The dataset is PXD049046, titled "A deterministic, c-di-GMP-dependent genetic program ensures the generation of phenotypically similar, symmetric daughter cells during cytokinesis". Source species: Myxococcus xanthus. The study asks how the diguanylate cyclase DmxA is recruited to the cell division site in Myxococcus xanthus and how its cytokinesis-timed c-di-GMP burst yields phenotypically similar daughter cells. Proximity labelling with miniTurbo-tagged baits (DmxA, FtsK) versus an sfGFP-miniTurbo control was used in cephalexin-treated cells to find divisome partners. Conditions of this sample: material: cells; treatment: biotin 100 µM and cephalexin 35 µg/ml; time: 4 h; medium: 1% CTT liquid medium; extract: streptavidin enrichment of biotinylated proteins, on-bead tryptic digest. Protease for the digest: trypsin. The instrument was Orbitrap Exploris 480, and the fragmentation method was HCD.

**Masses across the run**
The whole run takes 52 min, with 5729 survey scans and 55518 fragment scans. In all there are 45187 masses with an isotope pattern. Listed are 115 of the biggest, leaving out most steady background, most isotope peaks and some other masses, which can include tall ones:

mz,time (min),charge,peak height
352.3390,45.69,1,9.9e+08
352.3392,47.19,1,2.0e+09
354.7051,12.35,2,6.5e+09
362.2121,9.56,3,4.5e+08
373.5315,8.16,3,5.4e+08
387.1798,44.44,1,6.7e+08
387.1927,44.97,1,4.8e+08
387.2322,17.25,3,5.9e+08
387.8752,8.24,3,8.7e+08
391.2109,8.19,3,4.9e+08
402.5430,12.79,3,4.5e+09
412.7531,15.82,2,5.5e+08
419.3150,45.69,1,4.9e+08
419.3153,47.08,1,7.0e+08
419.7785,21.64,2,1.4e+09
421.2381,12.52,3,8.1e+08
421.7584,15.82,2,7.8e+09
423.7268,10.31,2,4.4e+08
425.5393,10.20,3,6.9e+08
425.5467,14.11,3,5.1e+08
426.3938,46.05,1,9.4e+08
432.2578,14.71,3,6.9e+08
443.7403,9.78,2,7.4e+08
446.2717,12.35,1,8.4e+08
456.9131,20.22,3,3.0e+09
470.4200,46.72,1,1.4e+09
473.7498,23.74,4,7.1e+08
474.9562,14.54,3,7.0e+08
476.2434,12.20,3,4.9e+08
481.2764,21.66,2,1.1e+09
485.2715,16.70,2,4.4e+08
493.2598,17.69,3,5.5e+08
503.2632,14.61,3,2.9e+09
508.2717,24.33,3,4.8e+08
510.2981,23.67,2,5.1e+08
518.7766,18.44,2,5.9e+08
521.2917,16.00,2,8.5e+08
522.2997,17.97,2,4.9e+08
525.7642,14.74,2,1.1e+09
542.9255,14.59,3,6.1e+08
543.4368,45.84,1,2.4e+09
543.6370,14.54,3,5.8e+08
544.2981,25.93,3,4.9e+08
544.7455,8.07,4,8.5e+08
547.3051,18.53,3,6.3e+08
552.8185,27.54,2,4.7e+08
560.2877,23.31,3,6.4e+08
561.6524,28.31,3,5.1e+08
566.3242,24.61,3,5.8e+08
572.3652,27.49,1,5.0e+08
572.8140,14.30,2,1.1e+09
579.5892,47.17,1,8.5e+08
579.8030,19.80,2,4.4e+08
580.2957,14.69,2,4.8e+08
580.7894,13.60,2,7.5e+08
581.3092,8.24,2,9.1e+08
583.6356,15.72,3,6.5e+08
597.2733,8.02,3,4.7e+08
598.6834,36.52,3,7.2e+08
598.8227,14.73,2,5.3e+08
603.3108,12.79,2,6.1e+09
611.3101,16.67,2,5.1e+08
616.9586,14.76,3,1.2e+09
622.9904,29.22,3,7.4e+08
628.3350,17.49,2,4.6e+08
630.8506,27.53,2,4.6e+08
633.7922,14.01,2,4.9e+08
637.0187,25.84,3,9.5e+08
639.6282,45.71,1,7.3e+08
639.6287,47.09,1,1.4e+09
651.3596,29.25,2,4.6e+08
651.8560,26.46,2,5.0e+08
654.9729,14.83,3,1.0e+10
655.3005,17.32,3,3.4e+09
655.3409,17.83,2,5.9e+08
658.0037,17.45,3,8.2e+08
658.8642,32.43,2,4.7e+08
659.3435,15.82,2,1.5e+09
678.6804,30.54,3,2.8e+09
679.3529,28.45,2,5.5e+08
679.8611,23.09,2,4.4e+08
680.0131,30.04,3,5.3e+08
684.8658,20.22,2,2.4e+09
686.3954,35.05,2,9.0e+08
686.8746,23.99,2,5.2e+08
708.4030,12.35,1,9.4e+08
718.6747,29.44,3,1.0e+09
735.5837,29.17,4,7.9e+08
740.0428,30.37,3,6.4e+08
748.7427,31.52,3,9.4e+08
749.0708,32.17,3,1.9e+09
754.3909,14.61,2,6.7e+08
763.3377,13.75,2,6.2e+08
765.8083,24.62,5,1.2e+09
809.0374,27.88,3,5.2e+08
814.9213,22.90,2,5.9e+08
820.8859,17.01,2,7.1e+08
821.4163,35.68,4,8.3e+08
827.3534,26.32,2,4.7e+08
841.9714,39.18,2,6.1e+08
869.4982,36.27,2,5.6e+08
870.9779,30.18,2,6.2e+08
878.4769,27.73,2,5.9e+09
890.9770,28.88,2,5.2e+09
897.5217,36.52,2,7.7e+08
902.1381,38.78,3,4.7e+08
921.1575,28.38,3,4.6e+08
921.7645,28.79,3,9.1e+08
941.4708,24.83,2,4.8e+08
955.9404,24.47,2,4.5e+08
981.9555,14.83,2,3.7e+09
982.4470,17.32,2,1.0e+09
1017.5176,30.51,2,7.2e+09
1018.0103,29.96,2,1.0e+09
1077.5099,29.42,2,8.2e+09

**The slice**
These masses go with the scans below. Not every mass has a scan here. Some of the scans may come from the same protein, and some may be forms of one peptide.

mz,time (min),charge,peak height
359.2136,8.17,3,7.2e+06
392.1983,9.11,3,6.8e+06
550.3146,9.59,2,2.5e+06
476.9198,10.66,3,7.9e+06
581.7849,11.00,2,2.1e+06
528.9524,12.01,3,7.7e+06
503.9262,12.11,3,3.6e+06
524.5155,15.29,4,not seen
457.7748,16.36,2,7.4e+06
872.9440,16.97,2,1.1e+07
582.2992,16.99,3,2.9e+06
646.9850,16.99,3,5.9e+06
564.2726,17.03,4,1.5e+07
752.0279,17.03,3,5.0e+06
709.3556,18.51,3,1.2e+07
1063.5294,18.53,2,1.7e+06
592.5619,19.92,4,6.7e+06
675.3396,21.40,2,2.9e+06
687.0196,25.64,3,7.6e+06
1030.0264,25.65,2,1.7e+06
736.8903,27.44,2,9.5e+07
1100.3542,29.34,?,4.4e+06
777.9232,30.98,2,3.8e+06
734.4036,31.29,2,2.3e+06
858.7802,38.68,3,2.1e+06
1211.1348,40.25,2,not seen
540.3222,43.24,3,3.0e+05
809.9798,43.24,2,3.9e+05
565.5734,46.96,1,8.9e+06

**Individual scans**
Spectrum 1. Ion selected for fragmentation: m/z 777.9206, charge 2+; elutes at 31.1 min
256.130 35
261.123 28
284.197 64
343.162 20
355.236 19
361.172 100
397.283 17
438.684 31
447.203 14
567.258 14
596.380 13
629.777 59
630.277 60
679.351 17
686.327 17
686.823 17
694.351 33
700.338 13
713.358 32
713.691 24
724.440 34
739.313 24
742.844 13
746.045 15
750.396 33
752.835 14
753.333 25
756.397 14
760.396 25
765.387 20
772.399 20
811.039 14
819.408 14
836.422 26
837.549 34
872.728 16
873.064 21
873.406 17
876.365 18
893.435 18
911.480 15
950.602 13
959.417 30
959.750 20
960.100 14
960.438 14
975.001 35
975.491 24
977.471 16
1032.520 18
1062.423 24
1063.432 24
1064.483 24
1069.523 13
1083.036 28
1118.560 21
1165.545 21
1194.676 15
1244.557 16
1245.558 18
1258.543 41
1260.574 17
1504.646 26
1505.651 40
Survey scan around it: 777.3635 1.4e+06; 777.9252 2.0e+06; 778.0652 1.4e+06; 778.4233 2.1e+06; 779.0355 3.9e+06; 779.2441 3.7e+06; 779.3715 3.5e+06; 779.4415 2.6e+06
Sequences that fit:
* ALVIAQQLLDEPASS, probability 0.85
Protein: Response regulator homolog (frzS, O68522)
Assigned peaks: y4 (361.172) | b3 (284.197) | b7 (724.440) | y4-H2O (343.162) | b4 (397.283) | b11 (1194.676) | y10-H2O (1069.523) | b9 (950.602) | b6 (596.380)

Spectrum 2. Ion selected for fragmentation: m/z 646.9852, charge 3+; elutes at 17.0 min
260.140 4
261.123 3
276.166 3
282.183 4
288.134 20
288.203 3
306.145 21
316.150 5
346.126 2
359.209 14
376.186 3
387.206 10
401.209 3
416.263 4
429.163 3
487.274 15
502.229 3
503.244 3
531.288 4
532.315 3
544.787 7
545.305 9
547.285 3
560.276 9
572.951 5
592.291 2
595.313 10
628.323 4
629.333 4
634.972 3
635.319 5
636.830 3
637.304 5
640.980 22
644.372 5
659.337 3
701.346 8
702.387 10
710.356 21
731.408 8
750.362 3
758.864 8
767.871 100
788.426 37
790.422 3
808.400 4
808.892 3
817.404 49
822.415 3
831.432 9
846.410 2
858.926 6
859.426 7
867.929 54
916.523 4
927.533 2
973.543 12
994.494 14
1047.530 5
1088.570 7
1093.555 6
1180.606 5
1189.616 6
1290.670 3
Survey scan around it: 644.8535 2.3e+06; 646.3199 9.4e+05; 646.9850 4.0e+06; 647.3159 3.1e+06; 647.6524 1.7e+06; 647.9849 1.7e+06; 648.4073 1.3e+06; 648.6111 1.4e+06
Sequences that fit:
* GFTVDETTDGKGSVEQIR, probability 0.99
Protein: Response regulator homolog (frzS, O68522)
Assigned peaks: y14++ (767.871) | y16++ (867.929) | y15++ (817.404) | y7 (788.426) | prec-H2O+++ (640.980) | y13++ (710.356) | b3 (306.145) | b3-H2O (288.134) | y9++ (487.274) | y9 (973.543) | y11++ (595.313) | b4-H2O (387.206) | y4 (545.305) | y13-H2O++ (701.346) | y14-H2O++ (758.864) | y6 (731.408) | y10++ (544.787) | y10 (1088.570) | y16-H2O++ iso1 (859.426) | y11 (1189.616) | y16-H2O++ (858.926) | internal TVD (316.150) | y5 (644.372) | y3 (416.263) | y15-H2O++ (808.400) | y8 (916.523) | b5-H2O (502.229) | y12 (1290.670) | y2 (288.203) | y12-H2O++ (636.830) | y15-NH3++ (808.892) | internal DET (346.126)

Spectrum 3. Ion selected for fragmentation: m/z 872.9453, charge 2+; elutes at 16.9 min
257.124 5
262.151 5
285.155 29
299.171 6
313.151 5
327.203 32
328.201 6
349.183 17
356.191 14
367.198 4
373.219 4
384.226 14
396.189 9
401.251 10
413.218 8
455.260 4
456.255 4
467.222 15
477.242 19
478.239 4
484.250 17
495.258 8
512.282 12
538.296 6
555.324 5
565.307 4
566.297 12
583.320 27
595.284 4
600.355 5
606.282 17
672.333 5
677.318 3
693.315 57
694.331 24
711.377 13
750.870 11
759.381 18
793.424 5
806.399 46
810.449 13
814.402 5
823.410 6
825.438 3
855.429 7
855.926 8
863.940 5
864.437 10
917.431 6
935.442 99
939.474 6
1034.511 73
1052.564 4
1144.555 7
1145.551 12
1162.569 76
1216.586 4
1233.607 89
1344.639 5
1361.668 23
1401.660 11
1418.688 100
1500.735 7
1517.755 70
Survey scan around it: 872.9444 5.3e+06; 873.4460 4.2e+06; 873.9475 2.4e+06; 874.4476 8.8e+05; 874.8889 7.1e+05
Sequences that fit:
* VQVGQAQVELSEQSSR, probability 0.99
Protein: Response regulator homolog (frzS, O68522)
Assigned peaks: y13 (1418.688) | y8 (935.442) | y11 (1233.607) | y10 (1162.569) | y9 (1034.511) | y14 (1517.755) | y6 (693.315) | y7 (806.399) | b3 (327.203) | internal QVG (285.155) | b6 (583.320) | y12 (1361.668) | y4 (477.242) | y14++ (759.381) | y5 (606.282) | y3 (349.183) | internal VGQA (356.191) | b4 (384.226) | b8 (810.449) | b7 (711.377) | y10-NH3 (1145.551) | b5 (512.282) | b6-NH3 (566.297) | y14-NH3++ (750.870) | y13-NH3 (1401.660) | prec-NH3++ (864.437) | b5-NH3 (495.258) | internal QVGQ (413.218) | y10-H2O (1144.555) | y14-NH3 (1500.735) | y8-H2O (917.431) | y15++ (823.410) | internal AQV (299.171) | y15-H2O++ (814.402) | y2 (262.151) | internal GQA (257.124) | a6 (555.324) | prec-H2O++ (863.940) | y12-NH3 (1344.639) | b8-NH3 (793.424) | y12-H2O++ (672.333) | y11-NH3 (1216.586) | b6-H2O (565.307) | b4-NH3 (367.198) | b10 (1052.564)

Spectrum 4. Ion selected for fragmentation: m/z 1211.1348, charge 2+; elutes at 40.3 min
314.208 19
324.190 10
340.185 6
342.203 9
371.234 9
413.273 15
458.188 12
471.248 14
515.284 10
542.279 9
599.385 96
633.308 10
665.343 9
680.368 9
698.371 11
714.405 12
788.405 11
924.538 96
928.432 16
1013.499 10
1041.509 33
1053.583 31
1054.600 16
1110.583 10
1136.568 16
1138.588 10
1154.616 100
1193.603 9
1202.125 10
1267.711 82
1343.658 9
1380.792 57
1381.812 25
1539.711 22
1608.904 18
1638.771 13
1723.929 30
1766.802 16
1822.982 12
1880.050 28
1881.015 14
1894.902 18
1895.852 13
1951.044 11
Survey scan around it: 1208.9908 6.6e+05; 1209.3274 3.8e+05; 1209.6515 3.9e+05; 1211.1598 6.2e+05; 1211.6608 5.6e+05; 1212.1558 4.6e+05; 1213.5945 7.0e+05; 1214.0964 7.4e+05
Sequences that fit: no peptide assigned
A peptide near this m/z would explain some peaks: EVLEAGVDDLLITEPLDPLELK (2+), giving b3 (342.203) | b4 (471.248) | b5 (542.279) | b7 (698.371) | y6 (714.405) | y8 (924.538) | b9 (928.432) | b10 (1041.509) | y9 (1053.583) | y11 (1267.711) | y12 (1380.792) | y14 (1608.904) | y15 (1723.929)

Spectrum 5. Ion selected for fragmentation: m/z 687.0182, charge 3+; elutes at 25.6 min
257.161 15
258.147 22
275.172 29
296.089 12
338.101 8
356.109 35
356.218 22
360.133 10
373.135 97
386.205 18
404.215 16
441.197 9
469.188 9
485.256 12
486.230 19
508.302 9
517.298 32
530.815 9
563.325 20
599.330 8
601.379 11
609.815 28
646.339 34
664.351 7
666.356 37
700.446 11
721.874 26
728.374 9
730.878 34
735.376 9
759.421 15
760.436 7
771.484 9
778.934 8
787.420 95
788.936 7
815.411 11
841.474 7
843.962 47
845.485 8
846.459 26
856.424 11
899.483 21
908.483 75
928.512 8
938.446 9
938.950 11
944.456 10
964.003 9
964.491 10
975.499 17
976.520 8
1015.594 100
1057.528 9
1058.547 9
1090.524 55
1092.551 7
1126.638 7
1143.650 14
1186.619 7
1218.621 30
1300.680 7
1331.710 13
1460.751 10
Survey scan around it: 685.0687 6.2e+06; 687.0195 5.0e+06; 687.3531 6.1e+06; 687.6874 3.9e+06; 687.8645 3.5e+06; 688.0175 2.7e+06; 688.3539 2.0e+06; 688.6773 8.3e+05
Sequences that fit:
* DQEIIELKDESLELEQK, probability 0.99
Protein: Response regulator homolog (frzS, O68522)
Assigned peaks: b3 (373.135) | y13++ (787.420) | y15++ (908.483) | y9 (1090.524) | y14++ (843.962) | y11++ (666.356) | b3-NH3 (356.109) | y5 (646.339) | y12++ (730.878) | y4 (517.298) | y10 (1218.621) | y2 (275.172) | y10++ (609.815) | y12-H2O++ (721.874) | y7 (846.459) | y2-NH3 (258.147) | internal EII (356.218) | y15-H2O++ (899.483) | y3-H2O (386.205) | y8 (975.499) | y3 (404.215) | y2-H2O (257.161) | y6 (759.421) | y11 (1331.710) | y12 (1460.751) | y16-NH3++ (964.003)

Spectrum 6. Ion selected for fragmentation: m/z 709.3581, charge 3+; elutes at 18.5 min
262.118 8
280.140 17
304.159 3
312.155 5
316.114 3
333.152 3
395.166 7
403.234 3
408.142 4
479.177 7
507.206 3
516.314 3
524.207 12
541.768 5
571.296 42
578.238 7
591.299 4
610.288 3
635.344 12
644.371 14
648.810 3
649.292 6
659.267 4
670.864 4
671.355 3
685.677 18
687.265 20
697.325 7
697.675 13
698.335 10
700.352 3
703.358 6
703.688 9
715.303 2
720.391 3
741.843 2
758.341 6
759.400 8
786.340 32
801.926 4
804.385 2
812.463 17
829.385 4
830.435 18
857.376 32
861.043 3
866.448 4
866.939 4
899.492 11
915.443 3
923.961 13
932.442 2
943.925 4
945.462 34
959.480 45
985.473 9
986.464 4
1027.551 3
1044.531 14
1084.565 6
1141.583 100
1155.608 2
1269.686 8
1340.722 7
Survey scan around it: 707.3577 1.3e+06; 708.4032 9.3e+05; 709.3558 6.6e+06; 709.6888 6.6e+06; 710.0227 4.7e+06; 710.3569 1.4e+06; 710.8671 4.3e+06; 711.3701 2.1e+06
Sequences that fit:
* AHADEYVAKPVDADQLVER, probability 0.99
Protein: Response regulator homolog (frzS, O68522)
Assigned peaks: y10 (1141.583) | y17++ (959.480) | y10++ (571.296) | y8 (945.462) | b7 (786.340) | b8 (857.376) | b6 (687.265) | y7 (830.435) | y18+++ (685.677) | b3 (280.140) | y9 (1044.531) | y5 (644.371) | y16++ (923.961) | y11++ (635.344) | b5 (524.207) | prec-H2O+++ iso1 (703.688) | b9 (985.473) | y6 (759.400) | y11 (1269.686) | y12 (1340.722) | internal ADEY (479.177) | b4 (395.166) | a7 (758.341) | prec-H2O+++ (703.358) | internal PVD (312.155) | b10++ (541.768) | y14++ (801.926) | y15++ (866.448) | internal DEY (408.142) | y12++ (670.864) | b11++ (591.299) | a8 (829.385) | internal ADE (316.114) | internal DEYV (507.206) | y16-NH3++ (915.443) | b12++ (648.810) | y3 (403.234) | y4 (516.314) | y13++ (720.391) | y2 (304.159) | b14++ (741.843)

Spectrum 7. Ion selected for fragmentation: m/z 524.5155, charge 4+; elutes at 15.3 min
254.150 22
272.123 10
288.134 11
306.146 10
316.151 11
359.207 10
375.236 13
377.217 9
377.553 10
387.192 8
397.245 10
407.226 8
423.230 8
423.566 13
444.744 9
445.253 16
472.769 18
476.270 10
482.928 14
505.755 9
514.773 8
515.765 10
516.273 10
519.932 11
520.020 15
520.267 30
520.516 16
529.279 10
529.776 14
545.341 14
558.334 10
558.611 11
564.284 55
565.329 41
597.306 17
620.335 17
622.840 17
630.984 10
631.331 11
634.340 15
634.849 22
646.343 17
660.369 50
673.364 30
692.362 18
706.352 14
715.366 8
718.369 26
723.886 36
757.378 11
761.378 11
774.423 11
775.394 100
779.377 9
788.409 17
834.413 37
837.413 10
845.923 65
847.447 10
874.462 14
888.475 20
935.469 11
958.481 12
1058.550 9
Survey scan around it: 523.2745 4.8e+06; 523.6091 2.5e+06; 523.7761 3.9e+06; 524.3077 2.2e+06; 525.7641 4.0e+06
Compared with scan 2, this peptide measures about 156.10 Da heavier. Recurring here: scan 2's b3. Shifted by that mass, divided by the ion's charge: that scan's y9++ to 565.329 (y10++ here), y10++ to 622.840 (y11++ here), y11++ to 673.364 (y12++ here), y13++ to 788.409 (y14++ here), y14++ to 845.923 (y15++ here).
Sequences that fit:
* GFTVDETTDGKGSVEQIRR, probability 0.99
Protein: Response regulator homolog (frzS, O68522)
Assigned peaks: y15++ (845.923) | y15+++ (564.284) | y10++ (565.329) | y13++ (723.886) | y12++ (673.364) | prec-H2O++++ iso1 (520.267) | y8++ (472.769) | y14++ (788.409) | y16+++ (597.306) | y11++ (622.840) | prec-H2O++++ iso2 (520.516) | prec-H2O++++ (520.020) | y13+++ (482.928) | b3-H2O (288.134) | internal TVD (316.151) | y15-NH3++ (837.413) | b3 (306.146) | y10+++ iso1 (377.553) | y17+++ (630.984) | y10+++ (377.217)

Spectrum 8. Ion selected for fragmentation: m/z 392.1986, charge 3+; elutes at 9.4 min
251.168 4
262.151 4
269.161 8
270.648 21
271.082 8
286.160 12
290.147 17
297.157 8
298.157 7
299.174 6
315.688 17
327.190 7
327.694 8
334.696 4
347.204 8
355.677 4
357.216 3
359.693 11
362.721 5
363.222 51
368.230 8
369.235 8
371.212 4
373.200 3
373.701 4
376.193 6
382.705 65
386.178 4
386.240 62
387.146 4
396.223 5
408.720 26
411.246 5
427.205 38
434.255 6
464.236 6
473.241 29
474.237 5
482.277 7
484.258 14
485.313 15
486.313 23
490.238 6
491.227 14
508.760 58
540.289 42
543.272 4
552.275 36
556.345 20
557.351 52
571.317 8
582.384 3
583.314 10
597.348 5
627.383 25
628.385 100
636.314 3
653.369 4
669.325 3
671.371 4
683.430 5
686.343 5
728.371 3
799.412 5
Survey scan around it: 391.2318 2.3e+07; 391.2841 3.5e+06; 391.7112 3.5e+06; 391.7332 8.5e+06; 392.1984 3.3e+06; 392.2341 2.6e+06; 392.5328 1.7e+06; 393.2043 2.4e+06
Sequences that fit:
* ASAEADELRGR, probability 0.99
Protein: Response regulator homolog (frzS, O68522)
Assigned peaks: y9++ (508.760) | y10++ (552.275) | y8++ (473.241) | y7++ (408.720) | y5++ (315.688) | y8-H2O++ (464.236) | y7-NH3 (799.412) | y4++ (251.168) | y10-H2O++ (543.272) | y3-NH3 (371.212) | y6-NH3 (728.371) | y6++ (373.200)
Another precursor seems to contribute: GPAAVPAAK (2+), giving b4 (297.157) | y4 (386.240) | b5 (396.223) | y6 (556.345) | y7 (627.383)

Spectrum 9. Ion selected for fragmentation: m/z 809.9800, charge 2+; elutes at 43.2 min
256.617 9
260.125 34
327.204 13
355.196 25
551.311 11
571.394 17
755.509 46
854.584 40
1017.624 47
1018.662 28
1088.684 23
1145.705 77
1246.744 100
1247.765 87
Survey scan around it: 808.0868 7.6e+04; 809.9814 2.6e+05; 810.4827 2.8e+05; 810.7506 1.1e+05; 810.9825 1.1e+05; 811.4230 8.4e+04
Sequences that fit:
* TASITGAYVALVLALR, probability 0.90
Protein: Ribonuclease PH (rph, Q1DAT4)
Assigned peaks: y12 (1246.744) | y11 (1145.705) | y7 (755.509) | y8 (854.584) | b3 (260.125) | b4-H2O (355.196) | y10 (1088.684) | y5 (571.394)

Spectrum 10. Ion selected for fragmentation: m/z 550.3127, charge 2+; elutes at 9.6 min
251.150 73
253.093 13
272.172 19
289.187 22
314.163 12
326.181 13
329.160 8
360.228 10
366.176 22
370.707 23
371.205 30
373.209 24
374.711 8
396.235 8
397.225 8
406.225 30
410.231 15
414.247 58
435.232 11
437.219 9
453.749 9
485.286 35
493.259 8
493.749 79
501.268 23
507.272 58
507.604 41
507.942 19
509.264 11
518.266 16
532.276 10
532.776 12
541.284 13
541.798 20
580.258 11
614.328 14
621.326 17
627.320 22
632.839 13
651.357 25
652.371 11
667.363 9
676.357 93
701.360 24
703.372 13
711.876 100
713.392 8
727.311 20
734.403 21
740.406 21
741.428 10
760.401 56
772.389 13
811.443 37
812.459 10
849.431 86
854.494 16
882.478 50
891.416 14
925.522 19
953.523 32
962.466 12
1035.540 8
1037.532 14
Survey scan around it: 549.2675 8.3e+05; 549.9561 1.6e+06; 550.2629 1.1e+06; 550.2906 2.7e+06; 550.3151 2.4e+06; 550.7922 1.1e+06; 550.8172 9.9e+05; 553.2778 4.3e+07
Sequences that fit:
* RVDQQLAAAK, probability 0.99
Protein: Response regulator homolog (frzS, O68522)
Assigned peaks: b8 (882.478) | b7 (811.443) | b9 (953.523) | b7++ (406.225) | b3 (371.205) | b6++ (370.707) | y3 (289.187) | b5 (627.320) | b6 (740.406) | prec-NH3++ (541.798) | y9-H2O (925.522) | b5++ (314.163) | y4 (360.228) | b7-H2O++ (397.225)

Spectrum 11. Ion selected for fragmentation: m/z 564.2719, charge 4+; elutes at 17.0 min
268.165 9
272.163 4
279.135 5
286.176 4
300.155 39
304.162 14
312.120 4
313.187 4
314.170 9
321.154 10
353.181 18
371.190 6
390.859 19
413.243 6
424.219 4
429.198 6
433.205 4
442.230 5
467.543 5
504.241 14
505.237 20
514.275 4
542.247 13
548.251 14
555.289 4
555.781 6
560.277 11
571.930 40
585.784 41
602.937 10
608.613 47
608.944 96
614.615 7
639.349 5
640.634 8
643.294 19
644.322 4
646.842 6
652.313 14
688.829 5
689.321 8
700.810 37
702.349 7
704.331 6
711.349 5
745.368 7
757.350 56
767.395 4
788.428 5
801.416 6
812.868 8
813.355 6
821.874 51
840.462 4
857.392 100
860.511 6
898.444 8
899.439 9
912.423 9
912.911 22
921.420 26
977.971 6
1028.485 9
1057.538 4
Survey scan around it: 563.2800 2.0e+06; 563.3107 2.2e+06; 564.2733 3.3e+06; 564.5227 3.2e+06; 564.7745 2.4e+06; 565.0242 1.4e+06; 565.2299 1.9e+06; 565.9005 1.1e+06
Sequences that fit:
* VAELQAELDDSRGAASHAEER, probability 0.99
Protein: Response regulator homolog (frzS, O68522)
Assigned peaks: y16++ (857.392) | y14++ (757.350) | y15++ (821.874) | y11++ (585.784) | y16+++ (571.930) | b3 (300.155) | y13++ (700.810) | y17++ (921.420) | y17-NH3++ (912.911) | y14+++ (505.237) | y11+++ (390.859) | y12++ (643.294) | internal ELQ-H2O (353.181) | y4 (504.241) | y15+++ (548.251) | y2 (304.162) | y18+++ (652.313) | y5++ (321.154) | internal AEL (314.170) | y17-H2O++ (912.423) | y15-H2O++ (812.868) | y17+++ (614.615) | y18++ (977.971) | b4 (413.243) | y15-NH3++ (813.355) | y12+++ (429.198) | internal ELQ (371.190) | internal AELQ (442.230) | y13+++ (467.543) | y3 (433.205) | a3 (272.163) | internal LQA (313.187)

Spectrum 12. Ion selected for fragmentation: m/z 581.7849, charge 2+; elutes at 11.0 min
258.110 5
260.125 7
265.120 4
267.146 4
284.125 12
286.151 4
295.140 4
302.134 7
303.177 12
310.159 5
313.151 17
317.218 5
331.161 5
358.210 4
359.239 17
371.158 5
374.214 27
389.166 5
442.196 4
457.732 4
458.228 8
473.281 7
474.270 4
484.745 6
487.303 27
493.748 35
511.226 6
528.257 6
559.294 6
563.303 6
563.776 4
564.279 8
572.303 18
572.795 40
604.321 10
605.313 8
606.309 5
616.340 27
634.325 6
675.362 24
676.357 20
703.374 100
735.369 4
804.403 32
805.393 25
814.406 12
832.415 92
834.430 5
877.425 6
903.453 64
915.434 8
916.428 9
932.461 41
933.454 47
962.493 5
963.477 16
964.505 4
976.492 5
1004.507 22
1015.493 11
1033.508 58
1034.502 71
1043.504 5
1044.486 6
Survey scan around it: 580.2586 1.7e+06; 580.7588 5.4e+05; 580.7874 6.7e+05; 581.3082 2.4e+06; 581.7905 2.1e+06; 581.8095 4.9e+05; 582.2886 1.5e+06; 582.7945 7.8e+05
Sequences that fit:
* ASTAESELAQR, probability 0.90
Protein: Response regulator homolog (frzS, O68522)
Assigned peaks: y6 (703.374) | y7 (832.415) | y8 (903.453) | y9-H2O++ (493.748) | y4 (487.303) | y5 (616.340) | y3 (374.214) | y9 (1004.507) | b4-H2O (313.151) | y2 (303.177) | internal TAE-H2O (284.125) | y7-H2O (814.406) | internal TAE (302.134) | b3 (260.125) | b4 (331.161) | internal STAE (389.166) | b5-H2O (442.196) | y2-NH3 (286.151)
Another precursor seems to contribute: KTQEAMNAIR (2+), giving b3 (358.210) | y3 (359.239) | y4 (473.281) | y5 (604.321) | y6 (675.362) | y7 (804.403) | y8 (932.461) | y9 (1033.508)

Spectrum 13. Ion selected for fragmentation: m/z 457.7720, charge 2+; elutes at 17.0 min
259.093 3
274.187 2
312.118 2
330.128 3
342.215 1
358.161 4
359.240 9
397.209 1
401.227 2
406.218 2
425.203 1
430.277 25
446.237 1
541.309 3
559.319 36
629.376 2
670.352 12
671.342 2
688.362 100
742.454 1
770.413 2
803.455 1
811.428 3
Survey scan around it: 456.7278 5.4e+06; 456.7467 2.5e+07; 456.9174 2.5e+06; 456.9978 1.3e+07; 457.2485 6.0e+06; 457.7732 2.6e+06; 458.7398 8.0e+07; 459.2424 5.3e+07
Sequences that fit:
* LPESLTVR, probability 0.30
Protein: Exopolysaccharide biosynthesis protein (HNV28_30225, A0A7Y4IPD8), if the peptide is right
Assigned peaks: y7++ (401.227) | y2 (274.187)

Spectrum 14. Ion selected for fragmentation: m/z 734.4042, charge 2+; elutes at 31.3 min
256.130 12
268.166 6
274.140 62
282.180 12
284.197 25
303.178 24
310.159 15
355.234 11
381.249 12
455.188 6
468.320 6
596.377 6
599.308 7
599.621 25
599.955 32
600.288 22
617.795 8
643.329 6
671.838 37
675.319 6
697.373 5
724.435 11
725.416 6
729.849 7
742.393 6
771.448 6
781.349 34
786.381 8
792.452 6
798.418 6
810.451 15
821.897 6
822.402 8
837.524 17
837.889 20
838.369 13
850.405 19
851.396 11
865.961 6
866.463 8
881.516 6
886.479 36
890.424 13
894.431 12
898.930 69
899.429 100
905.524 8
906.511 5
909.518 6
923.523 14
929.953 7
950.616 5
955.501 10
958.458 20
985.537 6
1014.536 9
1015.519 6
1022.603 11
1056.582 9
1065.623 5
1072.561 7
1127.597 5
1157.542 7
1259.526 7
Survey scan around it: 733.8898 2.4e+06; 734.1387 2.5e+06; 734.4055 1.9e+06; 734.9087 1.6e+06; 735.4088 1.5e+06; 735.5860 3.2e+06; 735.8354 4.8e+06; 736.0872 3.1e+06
Relative to scan 1, this peptide measures about 87.03 Da lighter. Shared peaks include that scan's b3, b6, b7 and b9. Moved by the same mass: scan 1's y4 to 274.140 (y3 here).
Sequences that fit:
* ALVIAQQLLDEPAS, probability 0.99
Protein: Response regulator homolog (frzS, O68522)
Assigned peaks: y3 (274.140) | b3 (284.197) | b8 (837.524) | y3-H2O (256.130) | b7 (724.435) | b5 (468.320) | b6 (596.377) | b9 (950.616) | b10 (1065.623)

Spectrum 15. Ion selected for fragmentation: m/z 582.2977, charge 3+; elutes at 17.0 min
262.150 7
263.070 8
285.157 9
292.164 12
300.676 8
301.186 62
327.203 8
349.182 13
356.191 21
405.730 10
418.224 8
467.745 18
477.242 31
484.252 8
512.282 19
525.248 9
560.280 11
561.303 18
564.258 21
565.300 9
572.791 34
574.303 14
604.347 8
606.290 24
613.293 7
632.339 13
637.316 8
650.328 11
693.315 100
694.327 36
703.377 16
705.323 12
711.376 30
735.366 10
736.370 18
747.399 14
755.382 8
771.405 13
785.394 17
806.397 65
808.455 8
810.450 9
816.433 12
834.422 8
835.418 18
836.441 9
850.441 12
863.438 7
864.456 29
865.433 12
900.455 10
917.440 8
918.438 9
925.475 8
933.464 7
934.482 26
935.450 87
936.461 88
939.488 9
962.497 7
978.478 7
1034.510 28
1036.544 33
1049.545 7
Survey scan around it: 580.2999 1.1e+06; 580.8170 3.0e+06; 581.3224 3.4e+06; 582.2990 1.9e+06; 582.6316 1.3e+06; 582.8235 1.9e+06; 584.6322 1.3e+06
Same neutral mass as scan 3, at another charge and at about the same time. Shared peaks include scan 3's y2, y3, y4, y5, y6, y7, y8 and y9.
Sequences that fit:
* VQVGQAQVELSEQSSR, probability 0.99
Protein: Response regulator homolog (frzS, O68522)
Assigned peaks: y6 (693.315) | y8 iso1 (936.461) | y8 (935.450) | y7 (806.397) | y10-H2O++ (572.791) | y4 (477.242) | b7 (711.376) | y9 (1034.510) | y5 (606.290) | internal VGQA (356.191) | b5 (512.282) | y3 (349.182) | b9 (939.488) | b6-H2O (565.300) | b8 (810.450) | y8-H2O iso1 (918.438) | internal QVG (285.157) | b3 (327.203) | y8-H2O (917.440) | y2 (262.150)
Another precursor seems to contribute: KVSFAAPYPGK (2+), giving y3 (301.186) | y5 (561.303) | b6 (604.347) | y6 (632.339) | y7 (703.377) | y8 (850.441) | b8 (864.456) | y10 (1036.544)

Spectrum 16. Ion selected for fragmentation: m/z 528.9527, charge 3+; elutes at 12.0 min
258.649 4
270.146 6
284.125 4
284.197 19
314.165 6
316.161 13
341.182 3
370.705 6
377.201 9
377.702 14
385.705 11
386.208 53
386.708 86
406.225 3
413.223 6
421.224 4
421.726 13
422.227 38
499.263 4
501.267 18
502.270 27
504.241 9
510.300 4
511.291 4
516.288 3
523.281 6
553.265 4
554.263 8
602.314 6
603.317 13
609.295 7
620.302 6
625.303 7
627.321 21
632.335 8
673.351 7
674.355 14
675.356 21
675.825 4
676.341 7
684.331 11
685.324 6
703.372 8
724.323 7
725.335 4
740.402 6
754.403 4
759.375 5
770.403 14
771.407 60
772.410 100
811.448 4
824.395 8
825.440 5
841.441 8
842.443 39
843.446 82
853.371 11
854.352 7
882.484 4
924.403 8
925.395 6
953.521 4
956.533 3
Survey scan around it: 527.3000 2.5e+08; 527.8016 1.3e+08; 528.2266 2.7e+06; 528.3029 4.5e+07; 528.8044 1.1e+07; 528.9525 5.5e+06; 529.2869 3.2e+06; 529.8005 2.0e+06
Compared with scan 10, this peptide measures about 485.23 Da heavier. Shared peaks include that scan's b5, b5++, b6, b6++, b7, b7++, b8 and b9.
Sequences that fit:
* RVDQQLAAAKEEAR, probability 0.90
Protein: Response regulator homolog (frzS, O68522)
Assigned peaks: b5 (627.321) | y4 (504.241) | y5 (632.335) | y6 (703.372) | b6 (740.402) | b6++ (370.705) | prec-NH3+++ (523.281) | b5++ (314.165) | b8 (882.484) | b4 (499.263) | b7 (811.448) | b9 (953.521) | b7++ (406.225)
Another precursor seems to contribute: MAEDGTFER (2+), giving y5 (609.295) | y6 (724.323) | y7 (853.371) | y8 (924.403)

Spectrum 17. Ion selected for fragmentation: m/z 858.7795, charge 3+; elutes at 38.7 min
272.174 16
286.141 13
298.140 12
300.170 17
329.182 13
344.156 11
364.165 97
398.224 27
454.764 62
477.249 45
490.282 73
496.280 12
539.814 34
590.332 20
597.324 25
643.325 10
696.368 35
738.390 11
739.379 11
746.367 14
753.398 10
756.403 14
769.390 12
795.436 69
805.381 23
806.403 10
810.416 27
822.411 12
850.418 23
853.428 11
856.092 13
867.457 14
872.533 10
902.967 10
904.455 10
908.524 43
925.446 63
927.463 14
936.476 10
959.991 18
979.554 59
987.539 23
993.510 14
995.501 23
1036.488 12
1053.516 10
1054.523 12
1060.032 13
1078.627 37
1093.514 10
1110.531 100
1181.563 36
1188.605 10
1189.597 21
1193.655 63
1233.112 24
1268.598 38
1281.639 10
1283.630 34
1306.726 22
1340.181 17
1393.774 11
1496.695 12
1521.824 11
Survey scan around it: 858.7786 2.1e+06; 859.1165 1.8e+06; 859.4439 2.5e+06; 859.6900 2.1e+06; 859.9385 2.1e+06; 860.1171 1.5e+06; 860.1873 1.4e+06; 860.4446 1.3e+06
Sequences that fit:
* DRPDLVVLAVDLSAGQN[Deamidated]GYLIC[Carbamidomethyl]GK, probability 0.99
Protein: Response regulator homolog (frzS, O68522)
Assigned peaks: y10 (1110.531) | y3 (364.165) | b9++ (490.282) | b7 (795.436) | y8 (925.446) | b11 (1193.655) | b8++ (454.764) | b9 (979.554) | y4 (477.249) | b8 (908.524) | y12 (1268.598) | b10 (1078.627) | y11 (1181.563) | b6 (696.368) | b10++ (539.814) | y7 (810.416) | b7++ (398.224) | b11++ (597.324) | b12 (1306.726) | y5 (590.332) | internal LSAG (329.182) | internal AVD (286.141) | y14 (1496.695) | y9 iso1 (1054.523) | y9-NH3 (1036.488) | internal SAGQ (344.156) | b13 (1393.774) | b15 (1521.824) | y6 (753.398) | y9 (1053.516) | y10-NH3 (1093.514) | b18-NH3++ (902.967)

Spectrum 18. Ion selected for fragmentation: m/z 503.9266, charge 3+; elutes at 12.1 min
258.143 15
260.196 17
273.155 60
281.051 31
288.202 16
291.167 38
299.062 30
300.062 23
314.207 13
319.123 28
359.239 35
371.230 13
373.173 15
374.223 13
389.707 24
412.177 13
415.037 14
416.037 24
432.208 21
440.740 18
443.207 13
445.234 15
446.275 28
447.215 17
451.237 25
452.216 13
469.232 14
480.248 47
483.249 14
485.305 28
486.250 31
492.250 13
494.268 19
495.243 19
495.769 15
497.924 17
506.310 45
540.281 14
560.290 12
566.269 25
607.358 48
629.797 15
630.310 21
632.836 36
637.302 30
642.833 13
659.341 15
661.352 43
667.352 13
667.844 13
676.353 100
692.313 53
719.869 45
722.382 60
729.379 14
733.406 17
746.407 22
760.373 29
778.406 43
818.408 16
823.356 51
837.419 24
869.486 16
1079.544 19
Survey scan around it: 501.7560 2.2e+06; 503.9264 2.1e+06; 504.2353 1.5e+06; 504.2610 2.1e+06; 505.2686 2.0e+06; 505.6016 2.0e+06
Sequences that fit:
* ASSGKNDKDTFALR, probability 0.99
Protein: Response regulator homolog (frzS, O68522)
Assigned peaks: y12++ (676.353) | y6 (722.382) | internal SGK (273.155) | y5 (607.358) | y13+++ (480.248) | y13++ (719.869) | y4 (506.310) | y11++ (632.836) | y3 (359.239) | y12+++ (451.237) | y9 (1079.544) | prec-H2O+++ (497.924) | y2 (288.202) | y9++ (540.281) | y8++ (483.249) | b9-H2O++ (443.207) | y12-H2O++ (667.352) | b9++ (452.216) | y12-NH3++ (667.844)

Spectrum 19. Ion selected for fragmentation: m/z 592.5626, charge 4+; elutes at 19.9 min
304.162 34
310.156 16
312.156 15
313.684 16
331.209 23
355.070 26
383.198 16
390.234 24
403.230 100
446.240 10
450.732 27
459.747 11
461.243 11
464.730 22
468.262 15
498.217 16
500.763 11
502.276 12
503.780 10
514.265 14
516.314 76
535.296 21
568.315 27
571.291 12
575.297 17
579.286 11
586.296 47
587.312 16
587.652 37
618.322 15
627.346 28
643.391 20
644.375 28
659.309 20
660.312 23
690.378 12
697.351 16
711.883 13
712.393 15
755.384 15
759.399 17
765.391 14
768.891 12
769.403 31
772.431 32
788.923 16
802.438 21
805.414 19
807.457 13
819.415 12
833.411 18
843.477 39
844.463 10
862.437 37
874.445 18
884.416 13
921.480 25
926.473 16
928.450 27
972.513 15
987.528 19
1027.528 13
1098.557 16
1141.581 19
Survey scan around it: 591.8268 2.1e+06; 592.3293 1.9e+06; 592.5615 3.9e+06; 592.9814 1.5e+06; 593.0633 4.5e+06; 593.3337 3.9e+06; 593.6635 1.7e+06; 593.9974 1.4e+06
Compared with scan 6, this peptide measures about 241.17 Da heavier. Shared peaks include scan 6's y2, y3, y4, y5, y6, y10 and y10++. Shifted by that mass, divided by the ion's charge: that scan's b5 to 765.391 (b7 here), b6 to 928.450 (b8 here), b7 to 1027.528 (b9 here), b8 to 1098.557 (b10 here), b11++ to 711.883 (b13++ here).
Sequences that fit:
* LKAHADEYVAKPVDADQLVER, probability 0.99
Protein: Response regulator homolog (frzS, O68522)
Assigned peaks: y3 (403.230) | y4 (516.314) | b16++ (862.437) | y2 (304.162) | b14++ (769.403) | y5-NH3 (627.346) | y5 (644.375) | b8 (928.450) | b8++ (464.730) | y10 (1141.581) | y6 (759.399) | b16+++ (575.297) | b7++ (383.198) | internal PVDAD (498.217) | b8+++ (310.156) | b10 (1098.557) | b17++ (926.473) | y5-H2O++ (313.684) | internal PVD (312.156) | b7 (765.391) | b9++ (514.265) | b9 (1027.528) | b13++ (711.883) | y10++ (571.291)

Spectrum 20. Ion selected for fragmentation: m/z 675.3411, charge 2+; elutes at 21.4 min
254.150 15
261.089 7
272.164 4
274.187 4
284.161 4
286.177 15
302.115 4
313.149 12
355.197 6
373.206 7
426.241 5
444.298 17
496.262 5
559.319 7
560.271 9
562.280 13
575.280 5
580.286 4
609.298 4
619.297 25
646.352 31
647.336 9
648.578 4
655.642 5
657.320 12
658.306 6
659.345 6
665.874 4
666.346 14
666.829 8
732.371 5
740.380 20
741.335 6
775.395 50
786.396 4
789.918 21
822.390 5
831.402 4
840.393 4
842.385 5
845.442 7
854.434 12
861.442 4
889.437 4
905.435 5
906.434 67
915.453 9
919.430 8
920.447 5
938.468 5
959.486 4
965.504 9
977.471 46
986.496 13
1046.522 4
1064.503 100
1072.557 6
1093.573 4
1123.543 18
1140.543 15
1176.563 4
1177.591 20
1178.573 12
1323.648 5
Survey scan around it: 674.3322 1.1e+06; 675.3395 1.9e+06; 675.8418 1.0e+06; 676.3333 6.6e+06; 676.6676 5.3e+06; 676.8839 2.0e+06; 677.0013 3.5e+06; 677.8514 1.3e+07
Sequences that fit:
* TALSAMESDGIVR, probability 0.99
Protein: NAD glycohydrolase translocation F5/8 type C domain-containing protein (BHS09_10990, A0AAE6FY93)
Assigned peaks: y10 (1064.503) | y8 (906.434) | y7 (775.395) | y9 (977.471) | y6 (646.352) | y11 (1177.591) | b3 (286.177) | prec-NH3++ (666.829) | internal ME (261.089) | y5 (559.319) | b4 (373.206) | b4-H2O (355.197) | b6 (575.280) | y11-H2O++ (580.286) | y2 (274.187)

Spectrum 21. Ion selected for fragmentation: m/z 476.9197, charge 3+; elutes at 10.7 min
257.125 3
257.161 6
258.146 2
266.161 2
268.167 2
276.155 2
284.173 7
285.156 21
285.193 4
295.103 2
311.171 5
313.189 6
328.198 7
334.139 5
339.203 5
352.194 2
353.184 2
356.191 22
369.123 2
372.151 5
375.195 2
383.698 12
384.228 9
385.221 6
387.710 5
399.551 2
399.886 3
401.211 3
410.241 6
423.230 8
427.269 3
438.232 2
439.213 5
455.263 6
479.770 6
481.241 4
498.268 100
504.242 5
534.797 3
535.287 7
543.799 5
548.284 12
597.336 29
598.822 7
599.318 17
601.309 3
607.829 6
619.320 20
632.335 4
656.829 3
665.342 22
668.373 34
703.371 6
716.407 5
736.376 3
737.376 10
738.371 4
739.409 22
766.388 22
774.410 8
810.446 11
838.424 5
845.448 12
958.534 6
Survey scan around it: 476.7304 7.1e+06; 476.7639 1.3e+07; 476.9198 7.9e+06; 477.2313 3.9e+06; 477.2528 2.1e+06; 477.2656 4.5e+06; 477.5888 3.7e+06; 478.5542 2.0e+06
Relative to scan 16, the neutral mass is about 156.10 Da lighter. Recurring here: that scan's y4, y5 and y6.
Sequences that fit:
* VDQQLAAAKEEAR, probability 0.99
Protein: Response regulator homolog (frzS, O68522)
Assigned peaks: y12++ (665.342) | y11-NH3++ (599.318) | y8 (845.448) | y7 (774.410) | y8++ (423.230) | y10-NH3++ (535.287) | y11-H2O++ (598.822) | y9 (958.534) | internal QLA (313.189) | y9++ (479.770) | y6 (703.371) | y11++ (607.829) | y7++ (387.710) | internal DQQ (372.151) | y4 (504.242) | y10++ (543.799) | y5 (632.335) | y12-NH3++ (656.829) | y10-H2O++ (534.797) | y3 (375.195) | y6++ (352.194)
Another precursor seems to contribute: AAAAAVPPER (2+), giving b4 (285.156) | b5 (356.191) | y3 (401.211) | b6 (455.263) | y4 (498.268) | y5 (597.336) | y6 (668.373) | y7 (739.409) | y8 (810.446)

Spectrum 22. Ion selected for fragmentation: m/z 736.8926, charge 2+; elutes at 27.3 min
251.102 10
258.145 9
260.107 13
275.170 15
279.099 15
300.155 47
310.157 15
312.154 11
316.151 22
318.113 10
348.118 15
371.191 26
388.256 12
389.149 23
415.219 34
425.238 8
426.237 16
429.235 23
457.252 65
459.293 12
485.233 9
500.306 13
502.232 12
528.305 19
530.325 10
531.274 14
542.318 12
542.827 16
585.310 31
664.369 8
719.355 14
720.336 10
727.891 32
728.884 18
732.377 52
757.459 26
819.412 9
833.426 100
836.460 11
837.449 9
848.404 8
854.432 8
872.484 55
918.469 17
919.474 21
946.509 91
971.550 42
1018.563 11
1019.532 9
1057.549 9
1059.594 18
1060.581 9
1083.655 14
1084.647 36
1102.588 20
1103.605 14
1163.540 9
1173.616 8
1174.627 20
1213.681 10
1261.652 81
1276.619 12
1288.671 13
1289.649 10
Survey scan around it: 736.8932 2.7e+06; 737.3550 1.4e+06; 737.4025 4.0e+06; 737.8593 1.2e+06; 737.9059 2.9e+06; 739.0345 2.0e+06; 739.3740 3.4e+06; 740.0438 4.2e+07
Sequences that fit:
* ALDAMVDGGLAAIQK, probability 0.99
Protein: Ribonuclease PH (rph, Q1DAT4)
Assigned peaks: y9 (872.484) | b3 (300.155) | y10 (971.550) | prec-H2O++ (727.891) | b4 (371.191) | y8 (757.459) | y11 (1102.588) | y2 (275.170) | y13 (1288.671) | b5 (502.232) | y4 (459.293) | y3 (388.256) | internal DAM (318.113) | y5 (530.325) | y2-NH3 (258.145) | y12 (1173.616)

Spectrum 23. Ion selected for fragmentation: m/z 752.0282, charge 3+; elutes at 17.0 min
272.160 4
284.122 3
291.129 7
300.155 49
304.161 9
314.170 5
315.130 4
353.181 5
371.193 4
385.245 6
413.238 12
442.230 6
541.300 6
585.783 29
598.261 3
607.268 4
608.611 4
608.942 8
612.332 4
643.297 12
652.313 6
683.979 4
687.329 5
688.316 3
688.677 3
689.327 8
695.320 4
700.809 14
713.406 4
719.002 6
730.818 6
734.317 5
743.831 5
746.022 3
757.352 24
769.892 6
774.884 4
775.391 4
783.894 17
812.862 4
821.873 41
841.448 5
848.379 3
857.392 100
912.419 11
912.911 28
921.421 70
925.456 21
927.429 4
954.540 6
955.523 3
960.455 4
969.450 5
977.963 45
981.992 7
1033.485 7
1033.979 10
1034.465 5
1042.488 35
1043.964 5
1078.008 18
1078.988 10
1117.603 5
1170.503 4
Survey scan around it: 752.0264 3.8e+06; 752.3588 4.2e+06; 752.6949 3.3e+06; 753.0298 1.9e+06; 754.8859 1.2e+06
The same neutral mass as scan 11, at another charge and at about the same time. Recurring here: that scan's y12++, y13++, y14++, y15++, y16++, y17++, y18++ and y18+++.
Sequences that fit:
* VAELQAELDDSRGAASHAEER, probability 0.99
Protein: Response regulator homolog (frzS, O68522)
Assigned peaks: y16++ (857.392) | y17++ (921.421) | b3 (300.155) | y18++ (977.963) | y15++ (821.873) | y19++ (1042.488) | y11++ (585.783) | y17-NH3++ (912.911) | y14++ (757.352) | y20++ (1078.008) | y13++ (700.809) | y12++ (643.297) | b4 (413.238) | y17-H2O++ (912.419) | y19-NH3++ (1033.979) | y2 (304.161) | y19-H2O++ (1033.485) | y20+++ (719.002) | y18+++ (652.313) | b5 (541.300) | a4 (385.245) | internal AELQ (442.230) | internal ELQ-H2O (353.181) | internal AEL (314.170) | y18-NH3++ (969.450) | y9 (927.429) | internal ELQ (371.193) | a3 (272.160) | b6 (612.332) | y15-H2O++ (812.862) | prec-H2O+++ (746.022) | y16-H2O++ (848.379)

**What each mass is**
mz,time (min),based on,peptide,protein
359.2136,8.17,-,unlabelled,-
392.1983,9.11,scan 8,ASAEADELRGR,frzS
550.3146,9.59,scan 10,RVDQQLAAAK,frzS
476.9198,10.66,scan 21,VDQQLAAAKEEAR,frzS
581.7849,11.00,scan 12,ASTAESELAQR,frzS
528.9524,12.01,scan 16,RVDQQLAAAKEEAR,frzS
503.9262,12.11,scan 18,ASSGKNDKDTFALR,frzS
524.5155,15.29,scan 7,GFTVDETTDGKGSVEQIRR,frzS
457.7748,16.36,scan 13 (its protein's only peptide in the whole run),LPESLTVR (only a guess),"Exopolysaccharide biosynthesis protein (A0A7Y4IPD8), if the peptide is right (rests on one peptide)"
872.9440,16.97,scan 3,VQVGQAQVELSEQSSR,frzS
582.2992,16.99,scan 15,VQVGQAQVELSEQSSR,frzS
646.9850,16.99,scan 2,GFTVDETTDGKGSVEQIR,frzS
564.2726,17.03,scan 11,VAELQAELDDSRGAASHAEER,frzS
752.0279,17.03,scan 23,VAELQAELDDSRGAASHAEER,frzS
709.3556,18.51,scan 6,AHADEYVAKPVDADQLVER,frzS
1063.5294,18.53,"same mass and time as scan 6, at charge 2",AHADEYVAKPVDADQLVER,frzS
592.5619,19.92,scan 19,LKAHADEYVAKPVDADQLVER,frzS
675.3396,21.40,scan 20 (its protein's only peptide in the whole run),TALSAMESDGIVR,NAD glycohydrolase translocation F5/8 type C domain-containing protein (A0AAE6FY93) (rests on one peptide)
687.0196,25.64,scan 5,DQEIIELKDESLELEQK,frzS
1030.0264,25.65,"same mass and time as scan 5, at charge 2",DQEIIELKDESLELEQK,frzS
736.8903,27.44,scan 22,ALDAMVDGGLAAIQK,rph
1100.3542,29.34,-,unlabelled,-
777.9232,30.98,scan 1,ALVIAQQLLDEPASS,frzS
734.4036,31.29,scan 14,ALVIAQQLLDEPAS,frzS
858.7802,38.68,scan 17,DRPDLVVLAVDLSAGQN[Deamidated]GYLIC[Carbamidomethyl]GK,frzS
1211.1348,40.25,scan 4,unlabelled,-
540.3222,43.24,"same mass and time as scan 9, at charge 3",TASITGAYVALVLALR,rph
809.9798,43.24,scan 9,TASITGAYVALVLALR,rph
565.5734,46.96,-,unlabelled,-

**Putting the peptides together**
- Scans 1, 2, 3, 5, 6, 7, 8, 10, 11, 12, 14, 15, 16, 17, 18, 19, 21 and 23: 16 peptides of Response regulator homolog (frzS, O68522). These scans cover residues 26-68, 95-115, 290-310, 330-343, 364-391, 411-424, 477-503 and 538-552 of its 562 residues.
- Scans 9 and 22: 2 peptides of Ribonuclease PH (rph, Q1DAT4). These scans cover residues 127-142 and 213-227 of its 237 residues.